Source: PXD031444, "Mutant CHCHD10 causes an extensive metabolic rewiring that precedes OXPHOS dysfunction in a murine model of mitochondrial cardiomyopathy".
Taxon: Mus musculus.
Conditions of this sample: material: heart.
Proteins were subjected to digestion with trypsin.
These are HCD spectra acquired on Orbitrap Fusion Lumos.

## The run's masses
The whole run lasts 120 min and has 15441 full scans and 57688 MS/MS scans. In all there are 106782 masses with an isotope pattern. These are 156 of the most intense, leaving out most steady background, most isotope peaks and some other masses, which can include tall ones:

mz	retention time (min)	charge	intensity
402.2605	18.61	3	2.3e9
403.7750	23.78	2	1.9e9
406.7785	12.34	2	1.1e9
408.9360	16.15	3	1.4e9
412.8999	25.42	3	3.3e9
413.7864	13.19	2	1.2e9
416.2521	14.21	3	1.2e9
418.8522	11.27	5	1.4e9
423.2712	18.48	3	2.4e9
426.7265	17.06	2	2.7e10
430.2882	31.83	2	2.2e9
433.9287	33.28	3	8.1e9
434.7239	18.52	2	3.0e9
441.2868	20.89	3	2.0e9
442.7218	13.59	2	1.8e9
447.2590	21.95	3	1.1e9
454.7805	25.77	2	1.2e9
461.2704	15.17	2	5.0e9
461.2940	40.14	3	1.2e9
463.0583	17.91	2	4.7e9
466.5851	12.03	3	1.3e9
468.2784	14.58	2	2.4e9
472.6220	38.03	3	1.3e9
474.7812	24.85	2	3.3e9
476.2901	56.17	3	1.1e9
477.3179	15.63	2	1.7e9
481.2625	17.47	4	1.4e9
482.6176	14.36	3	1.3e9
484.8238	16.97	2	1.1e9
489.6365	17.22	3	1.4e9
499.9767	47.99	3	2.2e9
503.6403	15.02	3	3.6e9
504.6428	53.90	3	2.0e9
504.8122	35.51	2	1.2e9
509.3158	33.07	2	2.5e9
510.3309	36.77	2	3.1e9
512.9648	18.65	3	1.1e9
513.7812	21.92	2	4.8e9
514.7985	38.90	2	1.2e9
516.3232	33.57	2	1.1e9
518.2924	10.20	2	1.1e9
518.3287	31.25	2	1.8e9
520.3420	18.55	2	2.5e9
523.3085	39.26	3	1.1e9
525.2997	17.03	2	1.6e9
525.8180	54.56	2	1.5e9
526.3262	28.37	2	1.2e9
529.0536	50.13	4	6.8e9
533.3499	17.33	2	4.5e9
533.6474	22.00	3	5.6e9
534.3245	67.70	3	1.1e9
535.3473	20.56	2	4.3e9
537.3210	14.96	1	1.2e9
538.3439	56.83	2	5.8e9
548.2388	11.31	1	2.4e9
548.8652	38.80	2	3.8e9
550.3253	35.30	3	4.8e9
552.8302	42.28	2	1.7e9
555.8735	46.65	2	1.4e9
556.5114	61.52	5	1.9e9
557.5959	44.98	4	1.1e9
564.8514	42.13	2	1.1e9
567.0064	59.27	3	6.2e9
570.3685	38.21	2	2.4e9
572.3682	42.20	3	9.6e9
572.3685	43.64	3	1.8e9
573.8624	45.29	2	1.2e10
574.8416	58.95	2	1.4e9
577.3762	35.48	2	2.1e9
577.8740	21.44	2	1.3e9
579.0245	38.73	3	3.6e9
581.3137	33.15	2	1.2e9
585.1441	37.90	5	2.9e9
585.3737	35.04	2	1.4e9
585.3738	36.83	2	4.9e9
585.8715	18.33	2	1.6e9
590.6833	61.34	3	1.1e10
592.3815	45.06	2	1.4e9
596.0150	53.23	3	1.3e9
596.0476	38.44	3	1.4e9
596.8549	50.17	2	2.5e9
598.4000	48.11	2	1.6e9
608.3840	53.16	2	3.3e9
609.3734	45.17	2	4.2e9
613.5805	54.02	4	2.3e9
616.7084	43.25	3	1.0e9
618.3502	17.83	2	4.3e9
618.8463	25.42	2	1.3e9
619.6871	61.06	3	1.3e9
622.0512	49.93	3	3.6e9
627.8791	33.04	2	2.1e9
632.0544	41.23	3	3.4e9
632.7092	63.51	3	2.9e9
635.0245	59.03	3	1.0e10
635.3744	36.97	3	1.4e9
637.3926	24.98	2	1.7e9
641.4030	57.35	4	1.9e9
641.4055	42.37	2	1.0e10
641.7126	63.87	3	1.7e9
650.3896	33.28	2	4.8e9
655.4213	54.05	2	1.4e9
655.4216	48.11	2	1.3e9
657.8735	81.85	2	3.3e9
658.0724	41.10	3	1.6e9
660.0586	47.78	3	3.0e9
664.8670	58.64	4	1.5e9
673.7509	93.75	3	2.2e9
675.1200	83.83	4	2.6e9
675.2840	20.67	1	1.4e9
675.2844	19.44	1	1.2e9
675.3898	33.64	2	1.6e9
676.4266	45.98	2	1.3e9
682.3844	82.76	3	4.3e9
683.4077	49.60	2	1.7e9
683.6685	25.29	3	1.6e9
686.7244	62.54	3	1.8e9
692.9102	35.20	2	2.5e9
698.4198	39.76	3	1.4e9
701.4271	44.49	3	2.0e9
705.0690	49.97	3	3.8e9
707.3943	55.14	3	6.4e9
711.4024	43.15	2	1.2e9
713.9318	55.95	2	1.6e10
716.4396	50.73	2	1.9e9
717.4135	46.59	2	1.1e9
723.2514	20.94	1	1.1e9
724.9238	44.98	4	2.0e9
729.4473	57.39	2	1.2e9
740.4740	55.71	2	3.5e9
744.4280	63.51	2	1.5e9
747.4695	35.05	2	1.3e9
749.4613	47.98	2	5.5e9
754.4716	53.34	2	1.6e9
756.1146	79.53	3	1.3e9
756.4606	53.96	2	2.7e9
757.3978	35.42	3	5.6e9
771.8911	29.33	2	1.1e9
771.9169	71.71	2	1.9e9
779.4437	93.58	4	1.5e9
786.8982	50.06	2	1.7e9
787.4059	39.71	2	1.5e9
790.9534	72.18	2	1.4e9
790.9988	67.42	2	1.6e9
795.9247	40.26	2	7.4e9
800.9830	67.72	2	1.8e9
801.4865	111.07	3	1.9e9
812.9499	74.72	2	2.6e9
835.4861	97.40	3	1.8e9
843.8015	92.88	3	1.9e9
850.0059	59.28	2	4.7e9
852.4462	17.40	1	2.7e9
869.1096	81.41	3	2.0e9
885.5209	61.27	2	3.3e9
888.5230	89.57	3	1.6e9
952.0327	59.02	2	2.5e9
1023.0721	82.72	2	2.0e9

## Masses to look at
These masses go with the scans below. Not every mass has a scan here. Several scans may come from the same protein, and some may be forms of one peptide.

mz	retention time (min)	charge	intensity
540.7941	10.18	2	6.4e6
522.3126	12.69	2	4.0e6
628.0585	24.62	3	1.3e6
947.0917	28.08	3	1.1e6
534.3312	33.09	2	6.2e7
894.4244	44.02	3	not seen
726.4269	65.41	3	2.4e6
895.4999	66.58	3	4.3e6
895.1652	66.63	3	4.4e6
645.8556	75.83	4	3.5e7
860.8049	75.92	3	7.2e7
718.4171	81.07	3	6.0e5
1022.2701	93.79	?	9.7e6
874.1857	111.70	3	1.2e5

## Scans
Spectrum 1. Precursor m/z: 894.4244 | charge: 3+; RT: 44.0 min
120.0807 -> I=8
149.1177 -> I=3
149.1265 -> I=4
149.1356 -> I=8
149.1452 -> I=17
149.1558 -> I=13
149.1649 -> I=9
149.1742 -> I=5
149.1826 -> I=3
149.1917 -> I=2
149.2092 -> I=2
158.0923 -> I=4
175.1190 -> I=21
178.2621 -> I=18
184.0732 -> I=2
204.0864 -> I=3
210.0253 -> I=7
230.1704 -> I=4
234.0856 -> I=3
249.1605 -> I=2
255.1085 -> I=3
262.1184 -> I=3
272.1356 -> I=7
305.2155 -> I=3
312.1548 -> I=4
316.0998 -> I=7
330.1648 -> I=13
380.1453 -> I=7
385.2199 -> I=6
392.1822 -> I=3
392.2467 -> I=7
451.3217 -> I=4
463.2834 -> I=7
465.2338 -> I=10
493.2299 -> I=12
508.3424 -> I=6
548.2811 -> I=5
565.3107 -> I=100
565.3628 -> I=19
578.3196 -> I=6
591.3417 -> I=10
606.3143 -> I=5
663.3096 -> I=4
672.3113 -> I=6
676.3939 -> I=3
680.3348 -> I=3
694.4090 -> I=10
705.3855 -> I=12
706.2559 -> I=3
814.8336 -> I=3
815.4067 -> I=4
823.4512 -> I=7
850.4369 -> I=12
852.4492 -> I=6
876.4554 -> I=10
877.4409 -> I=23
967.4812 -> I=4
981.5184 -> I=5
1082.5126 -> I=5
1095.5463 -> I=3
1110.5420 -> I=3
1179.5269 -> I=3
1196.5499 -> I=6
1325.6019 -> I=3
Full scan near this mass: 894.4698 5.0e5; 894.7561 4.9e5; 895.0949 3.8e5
Identified fragments:
m/z 451.32: y1 +K[TMTpro]
m/z 508.34: y2 +G
m/z 565.36: y3 +G
m/z 694.41: y4 +E
m/z 823.45: y5 +E
m/z 981.52: y7 +GT
m/z 548.28: y8^2 +N
m/z 392.25: b1 +[TMTpro]-S
m/z 463.28: b2 +A
m/z 591.34: b3 +Q
m/z 705.39: b4 +N
m/z 852.45: b5 +F
m/z 967.48: b6 +D
m/z 1082.51: b7 +D
m/z 1196.55: b8 +N
m/z 676.39: y4-H2O
m/z 1179.53: b8-NH3
m/z 1325.60: b9-H2O
m/z 120.08: immonium F
m/z 305.22: intact tag
Call: [TMTpro]-SAQNFDDNFNENGTEEGGK[TMTpro] - very high
Source protein: DnaJ homolog subfamily C member 21 (Dnajc21, E9Q8D0)

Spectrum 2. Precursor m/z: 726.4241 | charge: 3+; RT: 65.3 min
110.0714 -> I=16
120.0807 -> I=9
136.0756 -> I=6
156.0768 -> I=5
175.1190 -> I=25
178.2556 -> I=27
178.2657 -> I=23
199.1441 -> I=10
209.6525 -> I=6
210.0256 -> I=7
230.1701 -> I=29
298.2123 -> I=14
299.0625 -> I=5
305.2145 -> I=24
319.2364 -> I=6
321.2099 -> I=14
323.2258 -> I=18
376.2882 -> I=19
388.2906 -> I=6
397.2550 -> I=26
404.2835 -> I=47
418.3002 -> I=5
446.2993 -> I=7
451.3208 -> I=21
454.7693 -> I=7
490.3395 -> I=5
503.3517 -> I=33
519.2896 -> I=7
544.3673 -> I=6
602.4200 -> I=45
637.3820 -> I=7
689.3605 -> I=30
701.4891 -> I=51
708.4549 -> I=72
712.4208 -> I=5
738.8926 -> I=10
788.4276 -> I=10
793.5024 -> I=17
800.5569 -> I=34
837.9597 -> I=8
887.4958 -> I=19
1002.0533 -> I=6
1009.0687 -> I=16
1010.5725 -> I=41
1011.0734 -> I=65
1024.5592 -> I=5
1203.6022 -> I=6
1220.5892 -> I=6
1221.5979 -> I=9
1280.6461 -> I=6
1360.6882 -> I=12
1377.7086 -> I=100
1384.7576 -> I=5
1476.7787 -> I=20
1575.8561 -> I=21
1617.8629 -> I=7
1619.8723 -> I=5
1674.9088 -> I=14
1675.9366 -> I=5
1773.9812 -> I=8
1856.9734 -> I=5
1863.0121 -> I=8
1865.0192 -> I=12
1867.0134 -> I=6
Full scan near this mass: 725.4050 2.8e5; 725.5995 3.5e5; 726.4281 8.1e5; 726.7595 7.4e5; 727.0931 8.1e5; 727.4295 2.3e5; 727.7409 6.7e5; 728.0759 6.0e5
Identified fragments:
m/z 175.12: y1 +R
m/z 793.50: y3 +WK[TMTpro]
m/z 397.26: y3^2
m/z 454.77: y4^2 +D
m/z 519.29: y5^2 +E
m/z 1280.65: y7 +NE
m/z 1377.71: y8 +P
m/z 689.36: y8^2
m/z 1476.78: y9 +V
m/z 738.89: y9^2
m/z 1575.86: y10 +V
m/z 788.43: y10^2
m/z 1674.91: y11 +V
m/z 837.96: y11^2
m/z 1773.98: y12 +V
m/z 887.50: y12^2
m/z 404.28: b1 +[TMTpro]-V
m/z 503.35: b2 +V
m/z 602.42: b3 +V
m/z 701.49: b4 +V
m/z 800.56: b5 +V
m/z 1384.76: b10
m/z 1360.69: y8-NH3
m/z 376.29: a1
m/z 199.14: internal-VV
m/z 298.21: internal-VVV
m/z 305.21: intact tag
Call: [TMTpro]-VVVVVPNEEDWK[TMTpro]R - very high
Source protein: Heterogeneous nuclear ribonucleoprotein U-like protein 2 (Hnrnpul2, Q00PI9)

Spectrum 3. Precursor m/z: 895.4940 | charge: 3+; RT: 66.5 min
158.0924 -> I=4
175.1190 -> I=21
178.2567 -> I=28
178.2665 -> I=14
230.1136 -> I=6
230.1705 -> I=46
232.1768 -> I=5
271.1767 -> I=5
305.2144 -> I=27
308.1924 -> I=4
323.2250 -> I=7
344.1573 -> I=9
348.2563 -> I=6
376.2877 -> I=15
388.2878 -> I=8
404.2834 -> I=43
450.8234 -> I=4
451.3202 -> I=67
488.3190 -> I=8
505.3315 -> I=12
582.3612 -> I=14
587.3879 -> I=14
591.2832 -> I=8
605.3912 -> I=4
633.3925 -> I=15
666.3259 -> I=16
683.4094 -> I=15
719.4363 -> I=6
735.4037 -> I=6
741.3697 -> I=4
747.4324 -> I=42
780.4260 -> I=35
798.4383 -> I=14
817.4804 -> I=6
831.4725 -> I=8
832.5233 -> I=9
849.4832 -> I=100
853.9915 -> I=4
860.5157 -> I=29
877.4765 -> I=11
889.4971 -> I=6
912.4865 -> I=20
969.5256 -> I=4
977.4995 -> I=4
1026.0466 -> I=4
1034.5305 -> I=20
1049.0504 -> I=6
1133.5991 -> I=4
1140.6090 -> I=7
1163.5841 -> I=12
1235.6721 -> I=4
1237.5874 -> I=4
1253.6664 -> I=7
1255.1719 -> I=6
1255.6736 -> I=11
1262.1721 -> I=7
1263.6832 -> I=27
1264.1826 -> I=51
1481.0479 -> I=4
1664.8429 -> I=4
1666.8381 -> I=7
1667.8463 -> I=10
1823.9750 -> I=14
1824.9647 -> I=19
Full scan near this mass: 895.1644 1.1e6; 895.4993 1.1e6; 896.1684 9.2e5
Identified fragments:
m/z 175.12: y1 +R
m/z 488.32: y4 +SLL
m/z 587.39: y5 +V
m/z 817.48: y7 +TE
m/z 977.50: y8 +C[Carbamidomethyl]
m/z 1034.53: y9 +G
m/z 1163.58: y10 +E
m/z 798.44: y11^2 +K[TMTpro]
m/z 1823.98: y13 +PM
m/z 912.49: y13^2
m/z 1026.05: y15^2 +NL
m/z 1140.61: y17^2 +TQ
m/z 404.28: b1 +[TMTpro]-V
m/z 505.33: b2 +T
m/z 633.39: b3 +Q
m/z 747.43: b4 +N
m/z 860.52: b5 +L
m/z 853.99: b10^2
m/z 1049.05: b13^2 +C[Carbamidomethyl]TE
m/z 158.09: y1-NH3
m/z 271.18: y2-NH3
m/z 1133.60: b15-NH3^2
m/z 376.29: a1
m/z 605.39: a3
m/z 719.44: a4
m/z 832.52: a5
m/z 889.50: precursor-NH3^3
m/z 344.16: internal-TQN
m/z 305.21: intact tag
m/z 1824.96: y13 isotope
Call: [TMTpro]-VTQNLPMK[TMTpro]EGC[Carbamidomethyl]TEVSLLR isolated at M+1 - high
Source protein: Heterogeneous nuclear ribonucleoprotein U-like protein 2 (Hnrnpul2, Q00PI9)

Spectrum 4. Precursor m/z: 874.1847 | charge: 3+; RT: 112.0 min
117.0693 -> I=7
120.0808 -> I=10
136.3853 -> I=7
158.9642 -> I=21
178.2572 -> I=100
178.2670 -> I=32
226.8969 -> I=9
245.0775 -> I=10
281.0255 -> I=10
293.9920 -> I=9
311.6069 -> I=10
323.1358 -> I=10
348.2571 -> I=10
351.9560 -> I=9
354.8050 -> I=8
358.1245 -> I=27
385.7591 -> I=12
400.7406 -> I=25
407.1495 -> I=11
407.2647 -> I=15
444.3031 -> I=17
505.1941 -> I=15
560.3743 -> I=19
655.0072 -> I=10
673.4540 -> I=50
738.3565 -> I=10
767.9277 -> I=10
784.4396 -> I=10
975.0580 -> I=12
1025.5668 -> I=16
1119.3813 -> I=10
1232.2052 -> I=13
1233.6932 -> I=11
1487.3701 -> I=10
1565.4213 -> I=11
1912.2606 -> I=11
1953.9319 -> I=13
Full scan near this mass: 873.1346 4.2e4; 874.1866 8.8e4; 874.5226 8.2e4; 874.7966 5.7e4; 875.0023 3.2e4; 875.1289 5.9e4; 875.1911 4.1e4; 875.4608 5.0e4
Identified fragments:
m/z 444.30: y3 +LRR
m/z 400.74: y6^2 +QLD
m/z 560.37: b3 +[TMTpro]-ALA
m/z 673.45: b4 +L
m/z 348.26: a1
m/z 407.26: internal-PPLV
Call: [TMTpro]-ALALPPLVVEGIEVDQLDLRR - low
Source protein: General transcription factor IIIC, polypeptide 3 (Gtf3c3, Q3TMP1), if the peptide is right

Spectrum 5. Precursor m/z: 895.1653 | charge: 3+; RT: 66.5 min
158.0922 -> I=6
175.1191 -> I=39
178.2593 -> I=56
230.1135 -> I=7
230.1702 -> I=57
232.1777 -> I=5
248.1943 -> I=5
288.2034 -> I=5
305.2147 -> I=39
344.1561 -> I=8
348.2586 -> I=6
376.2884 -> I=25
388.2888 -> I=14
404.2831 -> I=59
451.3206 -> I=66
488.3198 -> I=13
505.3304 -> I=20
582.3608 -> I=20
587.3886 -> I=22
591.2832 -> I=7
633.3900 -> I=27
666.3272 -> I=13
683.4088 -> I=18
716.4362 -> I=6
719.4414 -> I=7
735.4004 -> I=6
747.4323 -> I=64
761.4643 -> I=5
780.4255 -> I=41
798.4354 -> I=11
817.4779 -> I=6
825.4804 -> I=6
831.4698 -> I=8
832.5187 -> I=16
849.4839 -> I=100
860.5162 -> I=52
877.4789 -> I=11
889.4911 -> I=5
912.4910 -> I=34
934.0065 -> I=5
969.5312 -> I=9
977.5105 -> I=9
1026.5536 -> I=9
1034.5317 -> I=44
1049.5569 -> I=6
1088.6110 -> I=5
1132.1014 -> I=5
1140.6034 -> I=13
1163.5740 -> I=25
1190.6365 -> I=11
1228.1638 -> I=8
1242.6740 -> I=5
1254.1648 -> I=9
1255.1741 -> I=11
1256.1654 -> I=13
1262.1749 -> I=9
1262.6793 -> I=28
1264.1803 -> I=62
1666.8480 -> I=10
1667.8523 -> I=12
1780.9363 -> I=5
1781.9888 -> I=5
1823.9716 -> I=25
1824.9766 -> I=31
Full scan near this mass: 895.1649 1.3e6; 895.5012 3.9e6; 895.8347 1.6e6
Identified fragments:
m/z 175.12: y1 +R
m/z 288.20: y2 +L
m/z 488.32: y4 +SL
m/z 587.39: y5 +V
m/z 716.44: y6 +E
m/z 817.48: y7 +T
m/z 977.51: y8 +C[Carbamidomethyl]
m/z 1034.53: y9 +G
m/z 1163.57: y10 +E
m/z 798.44: y11^2 +K[TMTpro]
m/z 1823.97: y13 +PM
m/z 912.49: y13^2
m/z 1140.60: y17^2
m/z 404.28: b1 +[TMTpro]-V
m/z 505.33: b2 +T
m/z 633.39: b3 +Q
m/z 747.43: b4 +N
m/z 860.52: b5 +L
m/z 1088.61: b7 +PM
m/z 825.48: b9^2 +K[TMTpro]E
m/z 934.01: b11^2 +GC[Carbamidomethyl]
m/z 158.09: y1-NH3
m/z 1132.10: y17-NH3^2
m/z 376.29: a1
m/z 719.44: a4
m/z 832.52: a5
m/z 889.49: precursor-NH3^3
m/z 230.11: internal-TQ
m/z 344.16: internal-TQN
m/z 305.21: intact tag
m/z 1824.98: y13 isotope
Call: [TMTpro]-VTQNLPMK[TMTpro]EGC[Carbamidomethyl]TEVSLLR - very high
Source protein: Heterogeneous nuclear ribonucleoprotein U-like protein 2 (Hnrnpul2, Q00PI9)

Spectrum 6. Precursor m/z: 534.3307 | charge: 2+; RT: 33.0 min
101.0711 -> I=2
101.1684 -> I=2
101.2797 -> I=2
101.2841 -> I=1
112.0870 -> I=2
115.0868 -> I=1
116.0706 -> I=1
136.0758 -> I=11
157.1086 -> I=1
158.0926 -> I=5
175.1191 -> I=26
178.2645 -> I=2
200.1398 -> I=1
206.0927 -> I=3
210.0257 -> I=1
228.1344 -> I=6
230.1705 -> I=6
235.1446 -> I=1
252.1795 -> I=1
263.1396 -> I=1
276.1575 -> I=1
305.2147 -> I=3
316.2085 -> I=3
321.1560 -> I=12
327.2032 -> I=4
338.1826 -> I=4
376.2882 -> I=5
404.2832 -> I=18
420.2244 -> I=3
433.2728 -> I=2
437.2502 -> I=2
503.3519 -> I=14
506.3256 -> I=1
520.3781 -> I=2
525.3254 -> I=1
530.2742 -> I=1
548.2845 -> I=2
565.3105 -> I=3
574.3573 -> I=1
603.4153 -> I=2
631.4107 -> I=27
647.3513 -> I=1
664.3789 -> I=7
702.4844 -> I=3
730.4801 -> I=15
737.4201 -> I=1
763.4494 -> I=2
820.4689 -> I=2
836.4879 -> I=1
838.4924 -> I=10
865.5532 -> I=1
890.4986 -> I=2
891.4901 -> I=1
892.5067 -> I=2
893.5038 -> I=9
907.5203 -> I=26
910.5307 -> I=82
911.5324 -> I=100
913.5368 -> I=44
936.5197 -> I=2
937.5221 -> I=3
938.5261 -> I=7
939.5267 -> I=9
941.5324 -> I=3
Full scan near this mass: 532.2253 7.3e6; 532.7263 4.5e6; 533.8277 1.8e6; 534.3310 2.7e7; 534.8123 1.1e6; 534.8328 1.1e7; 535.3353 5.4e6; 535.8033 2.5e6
Identified fragments:
m/z 175.12: y1 +R
m/z 338.18: y2 +Y
m/z 437.25: y3 +V
m/z 565.31: y5 +GA
m/z 664.38: y6 +V
m/z 404.28: b1 +[TMTpro]-V
m/z 503.35: b2 +V
m/z 631.41: b4 +GA
m/z 730.48: b5 +V
m/z 157.11: y1-H2O
m/z 158.09: y1-NH3
m/z 321.16: y2-NH3
m/z 420.22: y3-NH3
m/z 548.28: y5-NH3
m/z 647.35: y6-NH3
m/z 376.29: a1
m/z 603.42: a4
m/z 702.48: a5
m/z 525.33: precursor-H2O^2
m/z 228.13: internal-VGA
m/z 327.20: internal-VGAV
m/z 112.09: immonium R-NH3
m/z 136.08: immonium Y
m/z 305.21: intact tag
Call: [TMTpro]-VVGAVYR - very high
Source protein: Multidrug resistance-associated protein 1 (Abcc1, O35379)

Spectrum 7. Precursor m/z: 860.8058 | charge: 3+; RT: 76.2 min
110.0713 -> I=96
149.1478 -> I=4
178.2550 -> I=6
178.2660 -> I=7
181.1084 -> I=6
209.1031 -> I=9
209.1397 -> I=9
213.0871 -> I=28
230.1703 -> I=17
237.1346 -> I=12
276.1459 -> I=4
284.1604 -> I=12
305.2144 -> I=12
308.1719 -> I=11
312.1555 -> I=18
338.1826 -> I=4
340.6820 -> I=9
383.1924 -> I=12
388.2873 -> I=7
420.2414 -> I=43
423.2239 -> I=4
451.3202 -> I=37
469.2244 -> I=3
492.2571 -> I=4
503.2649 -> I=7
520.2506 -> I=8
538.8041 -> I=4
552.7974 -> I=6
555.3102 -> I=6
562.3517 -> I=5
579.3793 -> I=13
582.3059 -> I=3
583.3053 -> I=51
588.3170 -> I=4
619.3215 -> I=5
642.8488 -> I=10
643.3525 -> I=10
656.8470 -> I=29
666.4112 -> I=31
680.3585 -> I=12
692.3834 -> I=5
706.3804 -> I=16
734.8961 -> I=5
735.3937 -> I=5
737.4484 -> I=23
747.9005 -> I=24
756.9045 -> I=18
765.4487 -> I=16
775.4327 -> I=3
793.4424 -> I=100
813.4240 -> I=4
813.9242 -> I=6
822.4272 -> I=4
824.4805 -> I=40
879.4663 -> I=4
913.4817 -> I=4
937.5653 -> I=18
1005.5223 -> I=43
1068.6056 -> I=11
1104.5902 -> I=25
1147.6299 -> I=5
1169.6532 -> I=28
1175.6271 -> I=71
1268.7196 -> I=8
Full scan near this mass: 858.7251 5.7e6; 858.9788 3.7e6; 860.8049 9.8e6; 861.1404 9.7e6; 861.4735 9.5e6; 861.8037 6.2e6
Identified fragments:
m/z 451.32: y1 +K[TMTpro]
m/z 579.38: y2 +Q
m/z 666.41: y3 +S
m/z 737.45: y4 +A
m/z 824.48: y5 +S
m/z 937.57: y6 +L
m/z 1068.61: y7 +M
m/z 1169.65: y8 +T
m/z 1268.72: y9 +V
m/z 420.24: b1 +[TMTpro]-D
m/z 583.31: b2 +Y
m/z 680.36: b3 +P
m/z 793.44: b4 +L
m/z 1005.52: b6 +PD
m/z 1104.59: b7 +V
m/z 1175.63: b8 +A
m/z 656.85: b9^2 +H
m/z 706.38: b10^2 +V
m/z 756.90: b11^2 +T
m/z 822.43: b12^2 +M
m/z 562.35: y2-NH3
m/z 775.43: b4-H2O
m/z 747.90: b11-H2O^2
m/z 813.42: b12-H2O^2
m/z 913.48: b14-H2O^2
m/z 555.31: a2
m/z 765.45: a4
m/z 1147.63: a8
m/z 181.11: internal-AH-CO
m/z 209.10: internal-AH
m/z 209.14: internal-HV-CO
m/z 213.09: internal-PD
m/z 237.13: internal-HV
m/z 308.17: internal-VAH
m/z 312.16: internal-PDV
m/z 338.18: internal-HVT
m/z 383.19: internal-PDVA
m/z 423.22: internal-PLPD
m/z 469.22: internal-HVTM
m/z 520.25: internal-PDVAH
m/z 619.32: internal-PDVAHV
m/z 110.07: immonium H
m/z 305.21: intact tag
m/z 813.92: b12-H2O^2 isotope
Call: [TMTpro]-DYPLPDVAHVTMLSASQK[TMTpro] - very high
Source protein: Cytochrome c oxidase subunit 4 isoform 1, mitochondrial (Cox4i1, P19783)

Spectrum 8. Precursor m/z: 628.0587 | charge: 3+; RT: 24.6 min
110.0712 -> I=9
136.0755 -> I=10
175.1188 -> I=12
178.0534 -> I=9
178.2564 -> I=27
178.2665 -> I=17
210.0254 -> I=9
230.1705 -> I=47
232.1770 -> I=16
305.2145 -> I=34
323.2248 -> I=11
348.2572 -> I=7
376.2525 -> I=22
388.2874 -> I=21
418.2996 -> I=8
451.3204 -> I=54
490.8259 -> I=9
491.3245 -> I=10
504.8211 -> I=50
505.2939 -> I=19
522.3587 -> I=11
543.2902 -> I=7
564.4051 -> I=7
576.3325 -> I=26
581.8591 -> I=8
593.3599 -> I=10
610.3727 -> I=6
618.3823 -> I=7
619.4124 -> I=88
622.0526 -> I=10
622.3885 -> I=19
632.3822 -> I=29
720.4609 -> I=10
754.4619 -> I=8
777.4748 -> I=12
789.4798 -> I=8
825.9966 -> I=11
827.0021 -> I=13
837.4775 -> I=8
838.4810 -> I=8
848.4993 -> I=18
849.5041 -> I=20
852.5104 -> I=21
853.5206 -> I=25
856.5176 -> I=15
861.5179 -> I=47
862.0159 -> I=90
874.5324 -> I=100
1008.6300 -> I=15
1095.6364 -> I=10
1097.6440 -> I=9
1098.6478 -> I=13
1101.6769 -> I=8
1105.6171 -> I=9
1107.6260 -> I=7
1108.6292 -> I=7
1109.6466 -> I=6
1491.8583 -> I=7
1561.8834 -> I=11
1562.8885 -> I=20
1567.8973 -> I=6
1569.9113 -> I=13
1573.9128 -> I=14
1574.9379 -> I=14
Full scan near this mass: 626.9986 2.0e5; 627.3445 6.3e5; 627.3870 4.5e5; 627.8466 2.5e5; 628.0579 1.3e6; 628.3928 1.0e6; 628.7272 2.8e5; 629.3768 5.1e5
Identified fragments:
m/z 451.32: y1 +K[TMTpro]
m/z 522.36: y2 +A
m/z 619.41: y3 +P
m/z 720.46: y4 +T
m/z 777.47: y5 +G
m/z 874.53: y6 +P
m/z 376.25: b1 +[TMTpro]-A
m/z 505.29: b2 +E
m/z 576.33: b3 +A
m/z 1008.63: b4 +K[TMTpro]
m/z 504.82: b4^2
m/z 581.86: b6^2 +PG
m/z 632.38: b7^2 +T
m/z 856.52: y6-H2O
m/z 348.26: a1
m/z 622.05: precursor-H2O^3
m/z 622.39: precursor-NH3^3
m/z 305.21: intact tag
Call: [TMTpro]-AEAK[TMTpro]PGTPAK[TMTpro] - very high
Source protein: Nucleolar and coiled-body phosphoprotein 1 (Nolc1, E9Q5C9)

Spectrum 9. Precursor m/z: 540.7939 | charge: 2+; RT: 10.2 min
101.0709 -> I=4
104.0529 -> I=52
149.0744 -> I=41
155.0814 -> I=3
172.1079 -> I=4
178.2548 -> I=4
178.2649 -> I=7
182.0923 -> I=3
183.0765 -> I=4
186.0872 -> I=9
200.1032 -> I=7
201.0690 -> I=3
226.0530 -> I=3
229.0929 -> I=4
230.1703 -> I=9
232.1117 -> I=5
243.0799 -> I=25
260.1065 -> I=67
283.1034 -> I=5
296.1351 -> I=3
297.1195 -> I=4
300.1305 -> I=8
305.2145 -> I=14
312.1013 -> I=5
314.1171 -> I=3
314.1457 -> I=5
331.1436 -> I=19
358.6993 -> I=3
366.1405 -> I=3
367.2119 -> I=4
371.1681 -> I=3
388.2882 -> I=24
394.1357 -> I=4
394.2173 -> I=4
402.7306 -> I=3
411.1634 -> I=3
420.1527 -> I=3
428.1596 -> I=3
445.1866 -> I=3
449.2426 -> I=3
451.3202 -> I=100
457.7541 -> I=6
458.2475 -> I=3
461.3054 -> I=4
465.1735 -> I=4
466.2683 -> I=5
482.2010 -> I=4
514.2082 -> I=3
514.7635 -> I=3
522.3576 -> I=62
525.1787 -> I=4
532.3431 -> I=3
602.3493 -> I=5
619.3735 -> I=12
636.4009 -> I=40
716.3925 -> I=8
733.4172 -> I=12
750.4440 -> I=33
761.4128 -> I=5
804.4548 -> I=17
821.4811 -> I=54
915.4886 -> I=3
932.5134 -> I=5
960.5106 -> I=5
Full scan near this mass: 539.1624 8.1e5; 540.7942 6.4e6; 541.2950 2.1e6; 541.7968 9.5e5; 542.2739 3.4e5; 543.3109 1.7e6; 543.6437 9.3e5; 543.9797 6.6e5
Identified fragments:
m/z 451.32: y1 +K[TMTpro]
m/z 522.36: y2 +A
m/z 636.40: y3 +N
m/z 750.44: y4 +N
m/z 821.48: y5 +A
m/z 260.11: b2 +MQ
m/z 331.14: b3 +A
m/z 445.19: b4 +N
m/z 619.37: y3-NH3
m/z 733.42: y4-NH3
m/z 367.21: y4-NH3^2
m/z 804.45: y5-NH3
m/z 402.73: y5-NH3^2
m/z 932.51: y6-NH3
m/z 243.08: b2-NH3
m/z 314.12: b3-NH3
m/z 428.16: b4-NH3
m/z 232.11: a2
m/z 172.11: internal-QA-CO
m/z 186.09: internal-AN
m/z 200.10: internal-QA
m/z 229.09: internal-NN
m/z 300.13: internal-ANN
m/z 314.15: internal-QAN
m/z 371.17: internal-ANNA
m/z 101.07: immonium Q
m/z 104.05: immonium M
m/z 305.21: intact tag
Call: MQANNAK[TMTpro] - very high
Source protein: Large ribosomal subunit protein eL29 (Rpl29, P47915)

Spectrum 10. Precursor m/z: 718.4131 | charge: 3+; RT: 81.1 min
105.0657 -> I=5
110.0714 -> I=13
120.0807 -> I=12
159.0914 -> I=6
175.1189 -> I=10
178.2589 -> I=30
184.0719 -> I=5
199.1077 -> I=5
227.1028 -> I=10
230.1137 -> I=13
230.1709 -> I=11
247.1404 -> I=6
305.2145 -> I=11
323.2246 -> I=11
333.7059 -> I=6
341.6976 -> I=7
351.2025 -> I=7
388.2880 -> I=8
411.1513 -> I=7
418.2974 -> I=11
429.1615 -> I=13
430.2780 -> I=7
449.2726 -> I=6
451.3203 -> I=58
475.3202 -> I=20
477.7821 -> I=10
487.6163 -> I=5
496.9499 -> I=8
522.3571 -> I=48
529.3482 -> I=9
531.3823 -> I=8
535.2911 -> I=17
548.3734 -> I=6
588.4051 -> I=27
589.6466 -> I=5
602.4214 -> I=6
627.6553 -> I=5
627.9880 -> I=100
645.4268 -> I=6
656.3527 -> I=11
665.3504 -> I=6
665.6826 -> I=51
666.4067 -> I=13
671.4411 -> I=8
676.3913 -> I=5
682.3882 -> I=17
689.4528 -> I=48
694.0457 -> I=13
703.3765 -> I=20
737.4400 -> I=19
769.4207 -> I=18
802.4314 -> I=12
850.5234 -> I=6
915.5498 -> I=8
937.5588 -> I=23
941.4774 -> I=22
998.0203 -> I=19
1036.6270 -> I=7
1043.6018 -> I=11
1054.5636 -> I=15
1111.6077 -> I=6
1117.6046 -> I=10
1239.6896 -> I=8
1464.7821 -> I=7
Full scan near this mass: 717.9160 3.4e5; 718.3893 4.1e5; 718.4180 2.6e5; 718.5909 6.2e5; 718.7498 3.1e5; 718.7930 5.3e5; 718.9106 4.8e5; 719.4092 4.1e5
Identified fragments:
m/z 175.12: y1 +R
m/z 430.28: y4 +LAA
m/z 529.35: y5 +V
m/z 666.41: y6 +H
m/z 333.71: y6^2
m/z 737.44: y7 +A
m/z 850.52: y8 +I
m/z 937.56: y9 +S
m/z 1036.63: y10 +V
m/z 1464.78: y14
m/z 475.32: b2 +[TMTpro]-GL
m/z 588.41: b3 +L
m/z 689.45: b4 +T
m/z 915.55: b6 +PE
m/z 1117.60: b8 +SD
m/z 671.44: b4-H2O
m/z 429.16: internal-PESD
m/z 110.07: immonium H
m/z 305.21: intact tag
Call: [TMTpro]-GLLTPESDVSIAHVLAAR - very high
Source protein: Family with sequence similarity 98, member C (Fam98c, E9PYD1)

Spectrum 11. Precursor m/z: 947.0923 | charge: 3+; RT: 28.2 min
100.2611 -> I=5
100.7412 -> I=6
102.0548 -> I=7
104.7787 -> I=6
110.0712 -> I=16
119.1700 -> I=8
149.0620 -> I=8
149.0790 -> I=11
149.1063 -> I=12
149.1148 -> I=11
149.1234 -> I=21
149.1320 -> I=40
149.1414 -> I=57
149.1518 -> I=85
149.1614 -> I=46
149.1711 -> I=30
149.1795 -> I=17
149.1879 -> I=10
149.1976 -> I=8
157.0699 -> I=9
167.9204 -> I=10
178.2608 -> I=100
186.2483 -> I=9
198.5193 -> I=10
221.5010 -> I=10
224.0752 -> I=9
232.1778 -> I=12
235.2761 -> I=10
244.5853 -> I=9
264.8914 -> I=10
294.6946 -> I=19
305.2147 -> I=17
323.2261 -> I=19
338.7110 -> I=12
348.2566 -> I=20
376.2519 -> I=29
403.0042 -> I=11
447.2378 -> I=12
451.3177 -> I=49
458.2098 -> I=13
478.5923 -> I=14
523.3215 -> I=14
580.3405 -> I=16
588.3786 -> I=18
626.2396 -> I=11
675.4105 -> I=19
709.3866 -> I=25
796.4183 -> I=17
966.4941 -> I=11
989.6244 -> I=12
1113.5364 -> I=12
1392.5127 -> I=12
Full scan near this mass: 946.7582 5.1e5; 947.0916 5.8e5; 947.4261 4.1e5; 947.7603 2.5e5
Identified fragments: nothing assigned
Call: no reliable match
A peptide near this m/z would explain some peaks: [TMTpro]-AFGESSTESDEDEEEGC[Carbamidomethyl]SHK[TMTpro], charge 3, m/z 946.76; its peaks: y1 451.32, b2 523.32, b3 580.34, y2 588.38, y3 675.41, b4 709.39, b5 796.42, b8 1113.54

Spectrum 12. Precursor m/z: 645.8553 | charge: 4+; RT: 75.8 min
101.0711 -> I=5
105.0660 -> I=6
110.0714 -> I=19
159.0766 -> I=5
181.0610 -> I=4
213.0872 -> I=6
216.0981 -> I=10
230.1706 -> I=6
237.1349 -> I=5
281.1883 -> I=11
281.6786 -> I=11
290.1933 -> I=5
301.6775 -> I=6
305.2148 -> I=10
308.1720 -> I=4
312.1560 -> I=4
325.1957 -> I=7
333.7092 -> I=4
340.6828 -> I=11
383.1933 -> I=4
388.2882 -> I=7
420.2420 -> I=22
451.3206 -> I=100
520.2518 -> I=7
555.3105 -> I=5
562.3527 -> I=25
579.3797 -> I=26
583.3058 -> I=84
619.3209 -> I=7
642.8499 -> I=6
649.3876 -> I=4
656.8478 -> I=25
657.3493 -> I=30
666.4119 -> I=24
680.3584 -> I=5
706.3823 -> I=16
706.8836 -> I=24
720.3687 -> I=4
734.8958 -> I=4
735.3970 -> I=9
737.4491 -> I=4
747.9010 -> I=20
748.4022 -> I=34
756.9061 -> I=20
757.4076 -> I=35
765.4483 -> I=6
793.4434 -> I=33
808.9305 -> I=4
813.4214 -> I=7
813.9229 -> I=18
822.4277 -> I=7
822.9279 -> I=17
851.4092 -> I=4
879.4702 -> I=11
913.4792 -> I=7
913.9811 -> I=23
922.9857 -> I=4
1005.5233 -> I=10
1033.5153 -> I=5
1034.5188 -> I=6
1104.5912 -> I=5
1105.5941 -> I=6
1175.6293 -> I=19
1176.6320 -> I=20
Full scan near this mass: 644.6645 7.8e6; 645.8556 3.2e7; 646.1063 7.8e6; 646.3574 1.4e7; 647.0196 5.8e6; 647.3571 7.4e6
The same neutral mass as scan 7, in a different charge state and at about the same time. The peaks in common include that scan's b9^2, b10^2, b11^2, b12^2, y1, y2, y3 and y4.
Identified fragments:
m/z 451.32: y1 +K[TMTpro]
m/z 579.38: y2 +Q
m/z 290.19: y2^2
m/z 666.41: y3 +S
m/z 333.71: y3^2
m/z 737.45: y4 +A
m/z 420.24: b1 +[TMTpro]-D
m/z 583.31: b2 +Y
m/z 680.36: b3 +P
m/z 793.44: b4 +L
m/z 1005.52: b6 +PD
m/z 1104.59: b7 +V
m/z 1175.63: b8 +A
m/z 656.85: b9^2 +H
m/z 706.38: b10^2 +V
m/z 756.91: b11^2 +T
m/z 822.43: b12^2 +M
m/z 562.35: y2-NH3
m/z 281.68: y2-NH3^2
m/z 649.39: y3-NH3
m/z 325.20: y3-NH3^2
m/z 747.90: b11-H2O^2
m/z 813.42: b12-H2O^2
m/z 913.48: b14-H2O^2
m/z 555.31: a2
m/z 765.45: a4
m/z 159.08: internal-SA
m/z 213.09: internal-PD
m/z 216.10: internal-SQ
m/z 237.13: internal-HV
m/z 308.17: internal-VAH
m/z 312.16: internal-PDV
m/z 383.19: internal-PDVA
m/z 520.25: internal-PDVAH
m/z 619.32: internal-PDVAHV
m/z 101.07: immonium Q
m/z 110.07: immonium H
m/z 305.21: intact tag
m/z 657.35: b9^2 isotope
m/z 706.88: b10^2 isotope
m/z 748.40: b11-H2O^2 isotope
m/z 757.41: b11^2 isotope
m/z 1105.59: b7 isotope
m/z 1176.63: b8 isotope
Call: [TMTpro]-DYPLPDVAHVTMLSASQK[TMTpro] - very high
Source protein: Cytochrome c oxidase subunit 4 isoform 1, mitochondrial (Cox4i1, P19783)

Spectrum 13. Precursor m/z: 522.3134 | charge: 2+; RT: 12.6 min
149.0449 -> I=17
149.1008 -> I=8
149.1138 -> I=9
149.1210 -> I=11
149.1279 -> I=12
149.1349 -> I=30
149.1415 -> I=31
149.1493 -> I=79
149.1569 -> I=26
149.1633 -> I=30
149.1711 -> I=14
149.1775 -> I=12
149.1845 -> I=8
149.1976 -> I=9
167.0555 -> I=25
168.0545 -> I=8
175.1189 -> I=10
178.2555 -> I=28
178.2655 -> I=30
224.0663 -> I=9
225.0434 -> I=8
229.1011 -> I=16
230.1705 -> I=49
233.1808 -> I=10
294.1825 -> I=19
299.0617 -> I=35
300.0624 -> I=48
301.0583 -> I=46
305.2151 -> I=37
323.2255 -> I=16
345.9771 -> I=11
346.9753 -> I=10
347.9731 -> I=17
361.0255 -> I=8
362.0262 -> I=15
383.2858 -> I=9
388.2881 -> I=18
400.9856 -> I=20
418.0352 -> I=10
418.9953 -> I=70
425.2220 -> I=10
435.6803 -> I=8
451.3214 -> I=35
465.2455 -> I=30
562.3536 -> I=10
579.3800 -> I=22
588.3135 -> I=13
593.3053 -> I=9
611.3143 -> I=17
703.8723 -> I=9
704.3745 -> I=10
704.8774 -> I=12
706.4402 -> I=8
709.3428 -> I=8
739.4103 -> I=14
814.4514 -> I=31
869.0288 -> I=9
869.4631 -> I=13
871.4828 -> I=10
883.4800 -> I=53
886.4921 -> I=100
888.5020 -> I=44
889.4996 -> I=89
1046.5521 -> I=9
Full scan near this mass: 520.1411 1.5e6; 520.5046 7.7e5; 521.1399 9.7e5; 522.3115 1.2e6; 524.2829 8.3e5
Identified fragments: nothing assigned
Call: not identified

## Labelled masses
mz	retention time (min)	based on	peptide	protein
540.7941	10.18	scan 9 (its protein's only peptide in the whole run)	MQANNAK[TMTpro]	Rpl29 (rests on one peptide)
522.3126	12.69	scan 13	unassigned	-
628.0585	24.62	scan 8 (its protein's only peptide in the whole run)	[TMTpro]-AEAK[TMTpro]PGTPAK[TMTpro]	Nolc1 (rests on one peptide)
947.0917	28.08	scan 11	unassigned	-
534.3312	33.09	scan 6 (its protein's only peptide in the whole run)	[TMTpro]-VVGAVYR	Abcc1 (rests on one peptide)
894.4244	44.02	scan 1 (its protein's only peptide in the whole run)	[TMTpro]-SAQNFDDNFNENGTEEGGK[TMTpro]	Dnajc21 (rests on one peptide)
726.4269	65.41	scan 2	[TMTpro]-VVVVVPNEEDWK[TMTpro]R	Hnrnpul2
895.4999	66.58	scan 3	[TMTpro]-VTQNLPMK[TMTpro]EGC[Carbamidomethyl]TEVSLLR isolated at M+1	Hnrnpul2
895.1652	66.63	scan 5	[TMTpro]-VTQNLPMK[TMTpro]EGC[Carbamidomethyl]TEVSLLR	Hnrnpul2
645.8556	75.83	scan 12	[TMTpro]-DYPLPDVAHVTMLSASQK[TMTpro]	Cox4i1
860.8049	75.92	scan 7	[TMTpro]-DYPLPDVAHVTMLSASQK[TMTpro]	Cox4i1
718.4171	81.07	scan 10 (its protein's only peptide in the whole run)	[TMTpro]-GLLTPESDVSIAHVLAAR	Fam98c (rests on one peptide)
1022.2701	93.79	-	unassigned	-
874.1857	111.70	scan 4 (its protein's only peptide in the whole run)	[TMTpro]-ALALPPLVVEGIEVDQLDLRR (uncertain)	Gtf3c3, if the peptide is right (rests on one peptide)

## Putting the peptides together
- Scans 2, 3 and 5: 2 peptides of Heterogeneous nuclear ribonucleoprotein U-like protein 2 (Hnrnpul2, Q00PI9). These scans cover residues 296-313 and 557-569 of its 745 residues.